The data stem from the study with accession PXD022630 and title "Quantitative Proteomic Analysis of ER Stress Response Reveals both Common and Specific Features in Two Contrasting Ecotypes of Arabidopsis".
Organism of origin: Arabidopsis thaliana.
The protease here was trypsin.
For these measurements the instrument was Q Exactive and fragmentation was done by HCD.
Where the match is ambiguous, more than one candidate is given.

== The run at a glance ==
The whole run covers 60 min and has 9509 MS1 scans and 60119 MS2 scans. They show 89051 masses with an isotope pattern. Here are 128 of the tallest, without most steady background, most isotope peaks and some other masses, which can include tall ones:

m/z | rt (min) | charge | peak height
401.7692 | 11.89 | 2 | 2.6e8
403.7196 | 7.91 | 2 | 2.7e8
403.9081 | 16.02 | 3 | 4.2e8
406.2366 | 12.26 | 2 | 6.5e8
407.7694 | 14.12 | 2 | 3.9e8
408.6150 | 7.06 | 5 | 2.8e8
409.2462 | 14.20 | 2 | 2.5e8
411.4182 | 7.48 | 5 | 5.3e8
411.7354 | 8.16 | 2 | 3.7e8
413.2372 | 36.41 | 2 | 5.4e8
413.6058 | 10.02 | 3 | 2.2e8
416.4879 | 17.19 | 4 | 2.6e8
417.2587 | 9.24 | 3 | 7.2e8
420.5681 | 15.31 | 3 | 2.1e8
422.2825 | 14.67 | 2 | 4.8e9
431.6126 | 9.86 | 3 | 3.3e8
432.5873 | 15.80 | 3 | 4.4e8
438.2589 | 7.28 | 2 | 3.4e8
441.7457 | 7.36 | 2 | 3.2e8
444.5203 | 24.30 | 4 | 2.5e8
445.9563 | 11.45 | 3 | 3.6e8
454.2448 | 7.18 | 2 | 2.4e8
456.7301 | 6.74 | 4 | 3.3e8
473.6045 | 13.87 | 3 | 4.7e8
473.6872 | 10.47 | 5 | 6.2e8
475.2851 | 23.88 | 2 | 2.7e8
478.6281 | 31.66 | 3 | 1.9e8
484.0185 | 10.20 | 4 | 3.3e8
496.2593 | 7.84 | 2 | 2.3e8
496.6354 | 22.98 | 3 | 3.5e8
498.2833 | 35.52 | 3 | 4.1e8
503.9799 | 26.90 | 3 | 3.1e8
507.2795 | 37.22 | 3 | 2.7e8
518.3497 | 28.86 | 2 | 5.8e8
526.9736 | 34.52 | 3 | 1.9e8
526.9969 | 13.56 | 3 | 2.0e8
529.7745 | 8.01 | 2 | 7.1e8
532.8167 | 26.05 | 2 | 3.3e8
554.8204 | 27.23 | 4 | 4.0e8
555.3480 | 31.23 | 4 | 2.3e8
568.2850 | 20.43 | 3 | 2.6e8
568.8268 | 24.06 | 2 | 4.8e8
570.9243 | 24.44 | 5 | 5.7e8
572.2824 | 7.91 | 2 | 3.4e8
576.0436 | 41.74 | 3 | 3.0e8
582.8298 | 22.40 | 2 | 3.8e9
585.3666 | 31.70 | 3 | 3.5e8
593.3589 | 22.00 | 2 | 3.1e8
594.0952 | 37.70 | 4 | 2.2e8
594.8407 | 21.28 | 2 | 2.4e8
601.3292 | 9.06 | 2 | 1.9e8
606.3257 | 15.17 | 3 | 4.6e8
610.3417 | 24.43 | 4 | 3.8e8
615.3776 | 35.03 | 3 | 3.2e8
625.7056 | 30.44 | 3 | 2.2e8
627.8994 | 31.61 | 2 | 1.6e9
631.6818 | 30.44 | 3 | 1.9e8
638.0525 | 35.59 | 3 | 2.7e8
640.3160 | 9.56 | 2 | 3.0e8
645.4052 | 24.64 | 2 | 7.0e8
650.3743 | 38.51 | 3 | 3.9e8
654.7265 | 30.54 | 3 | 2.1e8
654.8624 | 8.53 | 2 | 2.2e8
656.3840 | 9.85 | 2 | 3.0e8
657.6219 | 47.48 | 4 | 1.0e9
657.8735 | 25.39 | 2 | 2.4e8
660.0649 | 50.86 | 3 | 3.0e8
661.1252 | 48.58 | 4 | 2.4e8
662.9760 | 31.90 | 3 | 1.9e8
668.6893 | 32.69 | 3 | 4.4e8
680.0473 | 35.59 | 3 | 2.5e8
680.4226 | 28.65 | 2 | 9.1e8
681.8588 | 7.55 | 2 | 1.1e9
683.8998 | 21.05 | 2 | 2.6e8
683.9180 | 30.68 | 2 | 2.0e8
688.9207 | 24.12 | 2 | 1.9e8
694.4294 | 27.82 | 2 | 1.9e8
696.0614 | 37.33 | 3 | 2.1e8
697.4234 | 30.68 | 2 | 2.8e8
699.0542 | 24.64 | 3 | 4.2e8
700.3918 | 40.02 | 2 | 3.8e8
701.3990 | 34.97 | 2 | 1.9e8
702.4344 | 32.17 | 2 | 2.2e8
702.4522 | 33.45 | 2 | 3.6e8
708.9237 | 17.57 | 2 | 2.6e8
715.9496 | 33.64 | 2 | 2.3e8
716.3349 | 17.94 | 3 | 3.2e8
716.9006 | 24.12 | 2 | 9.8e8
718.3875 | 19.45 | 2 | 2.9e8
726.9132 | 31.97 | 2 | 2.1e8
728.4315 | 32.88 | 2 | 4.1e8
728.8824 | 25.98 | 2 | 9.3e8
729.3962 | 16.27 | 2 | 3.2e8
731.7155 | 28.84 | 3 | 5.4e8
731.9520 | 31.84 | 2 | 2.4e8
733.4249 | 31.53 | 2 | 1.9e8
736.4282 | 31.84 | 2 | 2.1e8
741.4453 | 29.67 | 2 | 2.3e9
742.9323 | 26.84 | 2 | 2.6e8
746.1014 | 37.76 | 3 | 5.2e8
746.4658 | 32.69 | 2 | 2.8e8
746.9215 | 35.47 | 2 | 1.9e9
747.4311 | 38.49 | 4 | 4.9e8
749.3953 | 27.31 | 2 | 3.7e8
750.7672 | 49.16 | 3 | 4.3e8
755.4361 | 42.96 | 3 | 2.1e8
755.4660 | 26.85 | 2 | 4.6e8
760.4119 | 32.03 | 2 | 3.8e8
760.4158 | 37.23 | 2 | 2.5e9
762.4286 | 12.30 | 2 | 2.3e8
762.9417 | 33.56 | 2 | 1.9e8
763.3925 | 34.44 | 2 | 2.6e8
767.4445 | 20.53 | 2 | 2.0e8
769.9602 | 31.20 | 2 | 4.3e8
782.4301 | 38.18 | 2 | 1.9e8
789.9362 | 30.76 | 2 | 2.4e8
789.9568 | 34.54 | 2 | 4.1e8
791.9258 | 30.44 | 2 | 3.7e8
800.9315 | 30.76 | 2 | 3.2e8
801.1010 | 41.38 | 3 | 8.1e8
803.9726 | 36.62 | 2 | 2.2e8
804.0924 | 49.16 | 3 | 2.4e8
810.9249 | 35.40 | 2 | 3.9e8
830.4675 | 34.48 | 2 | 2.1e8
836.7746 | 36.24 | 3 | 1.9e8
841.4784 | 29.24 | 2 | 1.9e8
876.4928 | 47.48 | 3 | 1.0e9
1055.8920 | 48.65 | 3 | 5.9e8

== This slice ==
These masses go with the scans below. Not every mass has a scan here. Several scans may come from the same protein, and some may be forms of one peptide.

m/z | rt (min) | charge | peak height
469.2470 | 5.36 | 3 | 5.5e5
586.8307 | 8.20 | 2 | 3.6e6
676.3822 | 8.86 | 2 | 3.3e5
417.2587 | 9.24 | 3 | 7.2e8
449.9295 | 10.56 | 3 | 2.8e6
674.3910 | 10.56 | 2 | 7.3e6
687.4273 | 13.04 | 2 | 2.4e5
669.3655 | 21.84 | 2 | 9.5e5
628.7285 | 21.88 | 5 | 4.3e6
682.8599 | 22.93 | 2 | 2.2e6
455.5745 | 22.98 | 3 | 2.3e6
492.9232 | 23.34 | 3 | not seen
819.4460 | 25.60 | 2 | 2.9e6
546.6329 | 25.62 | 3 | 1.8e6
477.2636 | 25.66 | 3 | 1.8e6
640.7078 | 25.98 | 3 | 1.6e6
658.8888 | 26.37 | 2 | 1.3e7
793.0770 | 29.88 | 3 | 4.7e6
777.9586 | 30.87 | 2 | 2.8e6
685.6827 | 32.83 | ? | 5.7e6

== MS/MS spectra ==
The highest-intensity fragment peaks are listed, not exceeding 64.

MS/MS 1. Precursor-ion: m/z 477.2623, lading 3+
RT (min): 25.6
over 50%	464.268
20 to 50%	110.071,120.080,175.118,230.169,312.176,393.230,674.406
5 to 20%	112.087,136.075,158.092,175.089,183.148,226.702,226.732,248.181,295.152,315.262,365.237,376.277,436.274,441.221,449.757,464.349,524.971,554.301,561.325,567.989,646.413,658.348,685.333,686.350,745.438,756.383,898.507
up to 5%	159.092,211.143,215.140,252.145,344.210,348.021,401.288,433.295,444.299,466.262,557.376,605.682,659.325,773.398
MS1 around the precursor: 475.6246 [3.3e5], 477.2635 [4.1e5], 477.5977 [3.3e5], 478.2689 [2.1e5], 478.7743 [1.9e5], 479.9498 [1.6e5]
Interpreted peaks:
175.118 y1+
312.176 y2+
441.221 y3+
554.301 y4+
685.333 y5+
756.383 y6+
393.230 b1+
464.268 b2+
561.325 b3+
674.406 b4+
745.438 b5+
158.092 y1-NH3+
295.152 y2-NH3+
365.237 a1+
436.274 a2+
646.413 a4+
183.148 int. PI-CO
211.143 int. PI
110.071 Imm-H
112.087 Imm-R-NH3
136.075 Imm-Y
230.169 intact tag
Rank 1: (tmt)-YAPIAMLEHR (confidence 99%)
Protein: At5g55210 (MCO15.16, Q9FLP2)

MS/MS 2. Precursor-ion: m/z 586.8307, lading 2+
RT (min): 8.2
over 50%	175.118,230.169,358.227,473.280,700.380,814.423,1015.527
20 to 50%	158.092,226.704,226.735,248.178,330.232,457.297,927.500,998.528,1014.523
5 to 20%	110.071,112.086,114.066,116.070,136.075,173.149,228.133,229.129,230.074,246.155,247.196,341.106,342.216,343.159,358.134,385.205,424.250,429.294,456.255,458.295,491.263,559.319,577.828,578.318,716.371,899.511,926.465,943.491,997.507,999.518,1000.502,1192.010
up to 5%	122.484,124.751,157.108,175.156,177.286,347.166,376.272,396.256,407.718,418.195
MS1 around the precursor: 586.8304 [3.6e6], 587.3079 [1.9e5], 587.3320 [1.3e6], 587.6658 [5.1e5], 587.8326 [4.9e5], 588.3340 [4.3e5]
Interpreted peaks:
175.118 y1+
246.155 y2+
473.280 y4+
716.371 y6+
358.227 b1+
457.297 b2+
700.380 b4+
814.423 b5+
927.500 b6+
157.108 y1-H2O+
158.092 y1-NH3+
229.129 y2-NH3+
342.216 y3-NH3+
456.255 y4-NH3+
330.232 a1+
899.511 a6+
577.828 p-H2O++
578.318 p-NH3++
228.133 int. VQ
230.074 int. DN
343.159 int. VQD
358.134 int. QDN
112.086 Imm-R-NH3
230.169 intact tag
458.295 b2+ 13C
Rank 1: (tmt)-QVQDNLAR (confidence 99%)
Protein: Protein argonaute 1 (AGO1, O04379)

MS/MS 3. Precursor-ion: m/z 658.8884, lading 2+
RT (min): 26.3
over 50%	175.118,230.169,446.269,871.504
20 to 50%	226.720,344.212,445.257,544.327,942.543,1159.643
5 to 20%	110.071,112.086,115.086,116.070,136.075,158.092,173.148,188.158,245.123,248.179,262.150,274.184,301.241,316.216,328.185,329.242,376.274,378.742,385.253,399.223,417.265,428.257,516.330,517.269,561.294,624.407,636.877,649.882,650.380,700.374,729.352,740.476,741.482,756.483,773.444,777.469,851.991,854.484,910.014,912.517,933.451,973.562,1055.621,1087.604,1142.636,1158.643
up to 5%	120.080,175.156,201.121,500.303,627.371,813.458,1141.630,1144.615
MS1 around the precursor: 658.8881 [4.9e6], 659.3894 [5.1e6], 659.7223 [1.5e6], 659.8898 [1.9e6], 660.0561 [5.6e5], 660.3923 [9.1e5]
Interpreted peaks:
175.118 y1+
262.150 y2+
446.269 y4+
561.294 y5+
773.444 y7+
973.562 y9+
344.212 b1+
445.257 b2+
544.327 b3+
756.483 b5+
871.504 b6+
942.543 b7+
1055.621 b8+
158.092 y1-NH3+
245.123 y2-NH3+
428.257 y4-H2O+
854.484 b6-NH3+
316.216 a1+
417.265 a2+
516.330 a3+
649.882 p-H2O++
650.380 p-NH3++
201.121 int. TV
328.185 int. LVD
399.223 int. LVDA
112.086 Imm-R-NH3
230.169 intact tag
Rank 1: (tmt)-NTVLVDALSR (confidence 99%)
Protein: Protein argonaute 1 (AGO1, O04379)

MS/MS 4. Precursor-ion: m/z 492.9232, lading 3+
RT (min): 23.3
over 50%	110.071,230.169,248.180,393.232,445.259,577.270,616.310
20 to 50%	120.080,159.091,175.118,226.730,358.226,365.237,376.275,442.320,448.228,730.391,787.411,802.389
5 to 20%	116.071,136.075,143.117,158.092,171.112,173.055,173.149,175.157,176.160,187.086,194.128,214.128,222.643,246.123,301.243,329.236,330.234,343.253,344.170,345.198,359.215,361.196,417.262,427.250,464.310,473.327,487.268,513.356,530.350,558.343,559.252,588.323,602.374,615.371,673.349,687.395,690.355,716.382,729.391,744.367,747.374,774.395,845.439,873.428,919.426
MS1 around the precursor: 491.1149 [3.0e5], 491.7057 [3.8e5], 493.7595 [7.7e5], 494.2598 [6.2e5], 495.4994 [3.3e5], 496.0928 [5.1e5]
Interpreted peaks:
175.118 y1+
361.196 y2+
448.228 y3+
577.270 y4+
690.355 y5+
747.374 y6+
919.426 y8+
358.226 b1+
445.259 b2+
558.343 b3+
615.371 b4+
730.391 b5+
787.411 b6+
158.092 y1-NH3+
344.170 y2-NH3+
559.252 y4-H2O+
427.250 b2-H2O+
330.234 a1+
417.262 a2+
530.350 a3+
159.091 Imm-W
230.169 intact tag
Rank 1: (tmt)-QSLGDGLESWR (confidence 99%)
Protein: Protein argonaute 1 (AGO1, O04379)

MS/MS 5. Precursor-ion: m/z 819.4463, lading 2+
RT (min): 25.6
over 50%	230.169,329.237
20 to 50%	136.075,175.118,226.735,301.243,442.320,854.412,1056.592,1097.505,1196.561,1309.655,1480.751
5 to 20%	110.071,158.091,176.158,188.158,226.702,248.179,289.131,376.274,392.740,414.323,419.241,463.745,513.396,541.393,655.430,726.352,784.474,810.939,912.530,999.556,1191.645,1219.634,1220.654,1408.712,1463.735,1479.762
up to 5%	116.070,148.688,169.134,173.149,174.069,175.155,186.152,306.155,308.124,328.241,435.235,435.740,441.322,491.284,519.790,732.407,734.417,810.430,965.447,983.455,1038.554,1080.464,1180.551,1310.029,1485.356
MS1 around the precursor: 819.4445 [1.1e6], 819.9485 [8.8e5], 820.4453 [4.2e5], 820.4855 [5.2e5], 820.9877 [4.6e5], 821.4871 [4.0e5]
Interpreted peaks:
175.118 y1+
306.155 y2+
419.241 y3+
726.352 y6+
854.412 y7+
983.455 y8+
1097.505 y9+
1196.561 y10+
1309.655 y11+
329.237 b1+
442.320 b2+
541.393 b3+
655.430 b4+
784.474 b5+
912.530 b6+
999.556 b7+
1056.592 b8+
1219.634 b9+
158.091 y1-NH3+
289.131 y2-NH3+
965.447 y8-H2O+
1080.464 y9-NH3+
1038.554 b8-H2O+
301.243 a1+
414.323 a2+
513.396 a3+
1191.645 a9+
810.430 p-H2O++
810.939 p-NH3++
308.124 int. SGY
136.075 Imm-Y
230.169 intact tag
1220.654 b9+ 13C
Rank 1: (tmt)-VIVNEQSGYLMR (confidence 99%)
Protein: Glutathione synthetase, chloroplastic (GSH2, P46416)

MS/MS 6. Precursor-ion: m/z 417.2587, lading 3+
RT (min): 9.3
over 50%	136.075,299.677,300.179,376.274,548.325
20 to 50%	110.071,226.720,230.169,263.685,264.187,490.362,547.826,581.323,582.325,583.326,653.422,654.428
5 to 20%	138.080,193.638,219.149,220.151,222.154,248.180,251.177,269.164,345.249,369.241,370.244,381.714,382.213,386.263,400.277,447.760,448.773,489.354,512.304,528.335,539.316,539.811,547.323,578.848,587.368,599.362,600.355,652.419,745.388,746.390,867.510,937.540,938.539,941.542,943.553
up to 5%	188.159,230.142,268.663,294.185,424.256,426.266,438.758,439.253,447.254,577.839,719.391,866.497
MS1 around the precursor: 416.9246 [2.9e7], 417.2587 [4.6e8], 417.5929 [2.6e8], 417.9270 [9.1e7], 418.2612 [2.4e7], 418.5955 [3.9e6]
Interpreted peaks: nothing assigned
Rank 1: not identified

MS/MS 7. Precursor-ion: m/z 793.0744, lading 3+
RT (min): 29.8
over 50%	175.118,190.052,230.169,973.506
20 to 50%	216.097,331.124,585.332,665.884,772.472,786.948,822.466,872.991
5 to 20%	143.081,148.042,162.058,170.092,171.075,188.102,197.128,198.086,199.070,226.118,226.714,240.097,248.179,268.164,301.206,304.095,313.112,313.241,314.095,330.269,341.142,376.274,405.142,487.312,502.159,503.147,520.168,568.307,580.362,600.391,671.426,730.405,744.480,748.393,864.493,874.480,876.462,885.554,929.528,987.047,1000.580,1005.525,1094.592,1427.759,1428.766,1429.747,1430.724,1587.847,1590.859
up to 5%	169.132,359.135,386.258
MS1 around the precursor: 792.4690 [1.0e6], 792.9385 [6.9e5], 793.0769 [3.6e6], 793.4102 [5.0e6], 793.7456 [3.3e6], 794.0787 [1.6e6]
Interpreted peaks:
175.118 y1+
585.332 y5+
748.393 y6+
973.506 y8+
665.884 y9++
730.405 y10++
786.948 y11++
822.466 y12++
872.991 y13++
929.528 y14++
987.047 y15++
1094.592 y17++
190.052 b1+
304.095 b2+
405.142 b3+
520.168 b4+
568.307 y5-NH3+
240.097 b2-CH4SO+
341.142 b3-CH4SO+
502.159 b4-H2O+
503.147 b4-NH3+
162.058 a1+
169.132 int. PV-CO
188.102 int. NT-CO
197.128 int. PV
198.086 int. NT-H2O
216.097 int. NT
226.118 int. PQ
313.112 int. NTD-H2O
331.124 int. NTD
487.312 int. EK(tmt)
600.391 int. LEK(tmt)
671.426 int. ALEK(tmt)
230.169 intact tag
Rank 1: (ac)-M(ox)NTDITALEK(tmt)PQYPVVDR (confidence 99%)
Protein: hypothetical protein (AT9943_LOCUS15790, A0A7G2EYR3)

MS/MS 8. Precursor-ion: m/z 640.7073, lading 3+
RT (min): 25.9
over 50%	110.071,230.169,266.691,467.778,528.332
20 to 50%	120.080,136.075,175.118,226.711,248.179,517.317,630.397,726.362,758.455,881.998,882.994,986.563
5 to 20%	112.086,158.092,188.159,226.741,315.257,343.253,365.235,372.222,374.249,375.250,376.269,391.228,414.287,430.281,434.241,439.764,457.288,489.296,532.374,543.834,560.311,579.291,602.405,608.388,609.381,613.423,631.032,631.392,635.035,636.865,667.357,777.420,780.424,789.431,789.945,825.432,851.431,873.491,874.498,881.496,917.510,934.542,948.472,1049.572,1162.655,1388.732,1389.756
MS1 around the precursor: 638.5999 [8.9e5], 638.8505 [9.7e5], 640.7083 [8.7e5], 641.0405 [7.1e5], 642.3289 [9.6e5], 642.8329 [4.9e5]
Interpreted peaks:
175.118 y1+
532.374 y2+
266.691 y2++
934.542 y6+
467.778 y6++
1049.572 y7+
1162.655 y8+
789.431 y12++
343.253 b1+
430.281 b2+
517.317 b3+
630.397 b4+
758.455 b5+
986.563 b7+
1388.732 b11+
873.491 b12++
158.092 y1-NH3+
917.510 y6-NH3+
780.424 y12-H2O++
315.257 a1+
602.405 a4+
635.035 p-NH3+++
112.086 Imm-R-NH3
230.169 intact tag
631.392 b4+ 13C
789.945 y12++ 13C
1389.756 b11+ 13C
Rank 1: (tmt)-LSSLQIDSSIDK(tmt)R (confidence 99%)
Protein: Nuclear pore complex protein NUP160 (NUP160, Q9C811)

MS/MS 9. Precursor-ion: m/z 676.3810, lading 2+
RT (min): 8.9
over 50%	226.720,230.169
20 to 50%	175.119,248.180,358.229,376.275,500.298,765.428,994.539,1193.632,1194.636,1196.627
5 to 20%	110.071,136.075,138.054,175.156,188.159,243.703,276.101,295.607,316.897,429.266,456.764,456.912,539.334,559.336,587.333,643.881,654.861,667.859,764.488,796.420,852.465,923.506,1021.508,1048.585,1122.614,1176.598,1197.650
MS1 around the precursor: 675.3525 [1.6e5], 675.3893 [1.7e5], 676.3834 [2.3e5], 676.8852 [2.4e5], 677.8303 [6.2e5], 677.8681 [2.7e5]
Interpreted peaks:
376.275 y1+
539.334 y2+
765.428 y4+
852.465 y5+
923.506 y6+
994.539 y7+
358.229 b1+
429.266 b2+
500.298 b3+
587.333 b4+
559.336 a4+
136.075 Imm-Y
230.169 intact tag
Rank 1: (tmt)-QAASPEYK(tmt) (confidence 99%)
Protein: Serine hydroxymethyltransferase 6 (SHM6, Q9LM59)

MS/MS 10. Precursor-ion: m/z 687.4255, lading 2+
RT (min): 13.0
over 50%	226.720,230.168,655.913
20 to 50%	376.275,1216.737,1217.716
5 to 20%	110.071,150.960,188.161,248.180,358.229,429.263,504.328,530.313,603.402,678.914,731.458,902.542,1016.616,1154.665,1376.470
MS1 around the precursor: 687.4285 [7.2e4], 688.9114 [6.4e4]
Interpreted peaks:
376.275 y1+
603.402 y3+
731.458 y4+
1016.616 y7+
358.229 b1+
429.263 b2+
530.313 b3+
678.914 p-NH3++
230.168 intact tag
Rank 1: (tmt)-QATLQQVK(tmt) (confidence 95%)
Protein: Protein ALUMINUM SENSITIVE 3 (ALS3, Q9ZUT3)

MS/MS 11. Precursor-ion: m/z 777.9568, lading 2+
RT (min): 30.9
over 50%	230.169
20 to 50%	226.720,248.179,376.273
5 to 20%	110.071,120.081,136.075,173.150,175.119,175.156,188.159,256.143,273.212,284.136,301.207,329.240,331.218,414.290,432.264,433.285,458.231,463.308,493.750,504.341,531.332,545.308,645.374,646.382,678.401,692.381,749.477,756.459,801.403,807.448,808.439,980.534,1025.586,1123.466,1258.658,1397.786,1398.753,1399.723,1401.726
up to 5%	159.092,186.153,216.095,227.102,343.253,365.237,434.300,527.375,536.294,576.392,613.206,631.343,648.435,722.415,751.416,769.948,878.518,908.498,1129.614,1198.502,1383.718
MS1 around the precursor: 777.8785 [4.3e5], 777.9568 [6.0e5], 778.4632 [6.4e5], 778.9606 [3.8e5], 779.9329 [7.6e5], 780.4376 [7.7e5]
Interpreted peaks:
376.273 y1+
463.308 y2+
329.240 b1+
531.332 b3+
678.401 b4+
120.081 Imm-F
230.169 intact tag
Rank 1: (tmt)-VTTFVSLDSK(tmt) (confidence 85%)
Protein: hypothetical protein (AT9943_LOCUS14645, A0A7G2EUK5)

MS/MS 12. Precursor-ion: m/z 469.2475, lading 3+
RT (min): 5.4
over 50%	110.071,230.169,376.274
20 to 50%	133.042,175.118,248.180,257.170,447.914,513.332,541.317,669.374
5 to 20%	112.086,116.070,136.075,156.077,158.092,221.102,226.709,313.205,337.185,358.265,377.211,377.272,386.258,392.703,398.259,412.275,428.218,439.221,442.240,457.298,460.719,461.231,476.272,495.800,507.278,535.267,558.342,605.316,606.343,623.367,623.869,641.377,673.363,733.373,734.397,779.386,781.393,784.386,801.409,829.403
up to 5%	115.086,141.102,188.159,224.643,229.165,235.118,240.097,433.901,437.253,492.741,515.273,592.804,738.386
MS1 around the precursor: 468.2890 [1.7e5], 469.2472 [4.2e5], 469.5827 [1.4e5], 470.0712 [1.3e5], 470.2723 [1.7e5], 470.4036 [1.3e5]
Interpreted peaks:
376.274 y1+
513.332 y2+
257.170 y2++
673.363 y3+
337.185 y3++
515.273 y6++
476.272 b2+
605.316 b3+
733.373 b4+
358.265 y1-H2O+
784.386 y4-NH3+
392.703 y4-NH3++
412.275 b2-CH4SO+
541.317 b3-CH4SO+
669.374 b4-CH4SO+
829.403 b5-CH4SO+
447.914 p-CH4SO+++
110.071 Imm-H
133.042 Imm-C(cam)
230.169 intact tag
377.272 y1+ 13C
Rank 1: (tmt)-M(ox)VEQC(cam)HK(tmt) (confidence 99%)
Protein: Nuclear pore complex protein NUP160 (NUP160, Q9C811)

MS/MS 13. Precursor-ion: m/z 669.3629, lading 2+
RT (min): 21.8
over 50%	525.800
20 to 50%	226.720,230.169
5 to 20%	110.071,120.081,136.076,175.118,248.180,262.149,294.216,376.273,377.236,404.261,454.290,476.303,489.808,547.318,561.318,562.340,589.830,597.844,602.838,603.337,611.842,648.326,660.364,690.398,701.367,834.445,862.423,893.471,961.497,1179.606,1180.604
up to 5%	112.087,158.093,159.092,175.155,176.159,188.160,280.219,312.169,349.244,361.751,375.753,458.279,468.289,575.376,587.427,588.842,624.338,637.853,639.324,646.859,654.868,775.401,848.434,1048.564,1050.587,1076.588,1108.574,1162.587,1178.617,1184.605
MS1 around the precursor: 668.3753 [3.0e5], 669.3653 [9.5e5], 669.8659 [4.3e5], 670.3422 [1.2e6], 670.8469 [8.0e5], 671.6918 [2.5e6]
Interpreted peaks:
175.118 y1+
262.149 y2+
648.326 y6+
862.423 y8+
961.497 y9+
377.236 b1+
476.303 b2+
575.376 b3+
690.398 b4+
834.445 b6+
1076.588 b8+
158.093 y1-NH3+
349.244 a1+
660.364 p-H2O++
112.087 Imm-R-NH3
120.081 Imm-F
230.169 intact tag
Rank 1: (tmt)-FVVDSGIESR (confidence 99%)
Protein: Serine hydroxymethyltransferase 6 (SHM6, Q9LM59)

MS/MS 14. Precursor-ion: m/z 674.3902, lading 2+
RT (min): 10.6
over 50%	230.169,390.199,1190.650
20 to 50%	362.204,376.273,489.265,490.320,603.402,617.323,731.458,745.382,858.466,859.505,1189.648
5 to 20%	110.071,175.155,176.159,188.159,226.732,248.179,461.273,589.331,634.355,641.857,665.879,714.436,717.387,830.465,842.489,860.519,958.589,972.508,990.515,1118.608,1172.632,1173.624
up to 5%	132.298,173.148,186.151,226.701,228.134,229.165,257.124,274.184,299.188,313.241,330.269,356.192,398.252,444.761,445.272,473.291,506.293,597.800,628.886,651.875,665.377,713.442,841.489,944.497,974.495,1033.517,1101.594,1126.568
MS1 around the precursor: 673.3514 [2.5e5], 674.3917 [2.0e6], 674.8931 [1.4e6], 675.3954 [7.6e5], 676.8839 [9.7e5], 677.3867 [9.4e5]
Interpreted peaks:
376.273 y1+
490.320 y2+
603.402 y3+
731.458 y4+
958.589 y6+
390.199 b1+
489.265 b2+
617.323 b3+
745.382 b4+
858.466 b5+
972.508 b6+
473.291 y2-NH3+
713.442 y4-H2O+
714.436 y4-NH3+
842.489 y5-NH3+
362.204 a1+
461.273 a2+
589.331 a3+
717.387 a4+
830.465 a5+
665.879 p-NH3++
228.134 int. VQ
257.124 int. QQ
356.192 int. VQQ
230.169 intact tag
Rank 1: (tmt)-C(cam)VQQINK(tmt) (confidence 99%)
Protein: Hsp70-Hsp90 organizing protein 2 (HOP2, Q5XEP2) (or a close relative)

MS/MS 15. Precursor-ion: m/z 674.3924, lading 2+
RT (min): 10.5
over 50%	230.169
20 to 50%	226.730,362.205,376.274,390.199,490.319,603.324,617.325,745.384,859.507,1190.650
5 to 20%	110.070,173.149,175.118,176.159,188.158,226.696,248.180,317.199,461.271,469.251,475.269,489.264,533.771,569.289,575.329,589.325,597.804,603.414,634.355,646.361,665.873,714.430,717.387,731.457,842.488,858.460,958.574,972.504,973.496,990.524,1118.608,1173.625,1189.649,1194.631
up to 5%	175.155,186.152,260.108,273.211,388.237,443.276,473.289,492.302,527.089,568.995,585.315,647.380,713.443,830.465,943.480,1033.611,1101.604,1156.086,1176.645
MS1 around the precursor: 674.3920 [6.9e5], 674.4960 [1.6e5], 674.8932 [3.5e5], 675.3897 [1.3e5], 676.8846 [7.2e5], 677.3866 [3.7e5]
The same precursor as scan 14 and at about the same time. The peaks in common include scan 14's b4+, b5+, b6+, y1+, y2+, y3+, y4+ and y6+.
Interpreted peaks:
376.274 y1+
490.319 y2+
603.414 y3+
731.457 y4+
859.507 y5+
958.574 y6+
390.199 b1+
489.264 b2+
617.325 b3+
745.384 b4+
858.460 b5+
972.504 b6+
473.289 y2-NH3+
713.443 y4-H2O+
714.430 y4-NH3+
842.488 y5-NH3+
362.205 a1+
461.271 a2+
589.325 a3+
717.387 a4+
830.465 a5+
665.873 p-NH3++
230.169 intact tag
973.496 b6+ 13C
Rank 1: (tmt)-C(cam)VQQINK(tmt) (confidence 99%)
Protein: Hsp70-Hsp90 organizing protein 2 (HOP2, Q5XEP2) (or a close relative)

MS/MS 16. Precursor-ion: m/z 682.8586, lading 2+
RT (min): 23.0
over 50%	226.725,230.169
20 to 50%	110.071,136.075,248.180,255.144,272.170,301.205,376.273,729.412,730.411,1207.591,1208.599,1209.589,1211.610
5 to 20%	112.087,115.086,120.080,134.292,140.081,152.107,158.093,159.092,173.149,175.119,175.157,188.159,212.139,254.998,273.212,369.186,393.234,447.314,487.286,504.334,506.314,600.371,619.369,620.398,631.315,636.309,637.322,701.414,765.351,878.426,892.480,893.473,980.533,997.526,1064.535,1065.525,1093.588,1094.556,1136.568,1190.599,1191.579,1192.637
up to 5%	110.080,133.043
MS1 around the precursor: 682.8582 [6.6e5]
Interpreted peaks:
175.119 y1+
272.170 y2+
636.309 y5+
765.351 y6+
878.426 y7+
1064.535 y8+
301.205 b1+
487.286 b2+
600.371 b3+
729.412 b4+
892.480 b5+
1190.599 b8+
158.093 y1-NH3+
255.144 y2-NH3+
369.186 y3-NH3+
273.212 a1+
701.414 a4+
112.087 Imm-R-NH3
136.075 Imm-Y
159.092 Imm-W
230.169 intact tag
637.322 y5+ 13C
893.473 b5+ 13C
Rank 1: (tmt)-AWLEYSNPR (confidence 99%)
Protein: Glutathione synthetase, chloroplastic (GSH2, P46416)

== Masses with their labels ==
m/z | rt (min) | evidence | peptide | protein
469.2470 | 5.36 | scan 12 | (tmt)-M(ox)VEQC(cam)HK(tmt) | NUP160
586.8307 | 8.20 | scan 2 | (tmt)-QVQDNLAR | AGO1
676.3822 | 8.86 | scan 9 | (tmt)-QAASPEYK(tmt) | SHM6
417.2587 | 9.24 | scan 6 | unknown | -
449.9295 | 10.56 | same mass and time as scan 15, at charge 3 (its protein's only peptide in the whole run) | (tmt)-C(cam)VQQINK(tmt) | HOP2 (or a close relative) (rests on one peptide)
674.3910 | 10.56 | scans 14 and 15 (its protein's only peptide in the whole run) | (tmt)-C(cam)VQQINK(tmt) | HOP2 (or a close relative) (rests on one peptide)
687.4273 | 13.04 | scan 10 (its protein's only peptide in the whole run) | (tmt)-QATLQQVK(tmt) | ALS3 (rests on one peptide)
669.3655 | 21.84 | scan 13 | (tmt)-FVVDSGIESR | SHM6
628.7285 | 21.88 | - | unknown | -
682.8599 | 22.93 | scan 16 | (tmt)-AWLEYSNPR | GSH2
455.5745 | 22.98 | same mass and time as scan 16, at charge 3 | (tmt)-AWLEYSNPR | GSH2
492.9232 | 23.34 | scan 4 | (tmt)-QSLGDGLESWR | AGO1
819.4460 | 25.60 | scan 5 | (tmt)-VIVNEQSGYLMR | GSH2
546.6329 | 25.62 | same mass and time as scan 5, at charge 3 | (tmt)-VIVNEQSGYLMR | GSH2
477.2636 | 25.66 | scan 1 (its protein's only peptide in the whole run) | (tmt)-YAPIAMLEHR | MCO15.16 (rests on one peptide)
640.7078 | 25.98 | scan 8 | (tmt)-LSSLQIDSSIDK(tmt)R | NUP160
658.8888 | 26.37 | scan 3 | (tmt)-NTVLVDALSR | AGO1
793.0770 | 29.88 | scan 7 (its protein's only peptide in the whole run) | (ac)-M(ox)NTDITALEK(tmt)PQYPVVDR | hypothetical protein (A0A7G2EYR3) (rests on one peptide)
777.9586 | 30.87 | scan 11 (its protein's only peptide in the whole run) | (tmt)-VTTFVSLDSK(tmt) | hypothetical protein (A0A7G2EUK5) (rests on one peptide)
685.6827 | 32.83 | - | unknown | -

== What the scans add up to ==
- Scans 2, 3 and 4: 3 peptides of Protein argonaute 1 (AGO1, O04379). These scans cover residues 349-359, 613-620 and 735-744 of its 1048 residues.
- Scans 5 and 16: 2 peptides of Glutathione synthetase, chloroplastic (GSH2, P46416). These scans cover residues 262-270 and 504-515 of its 539 residues.
- Scans 8 and 12: 2 peptides of Nuclear pore complex protein NUP160 (NUP160, Q9C811). These scans cover residues 770-782 and 1460-1466 of its 1495 residues.
- Scans 9 and 13: 2 peptides of Serine hydroxymethyltransferase 6 (SHM6, Q9LM59). These scans cover residues 121-130 and 440-447 of its 599 residues.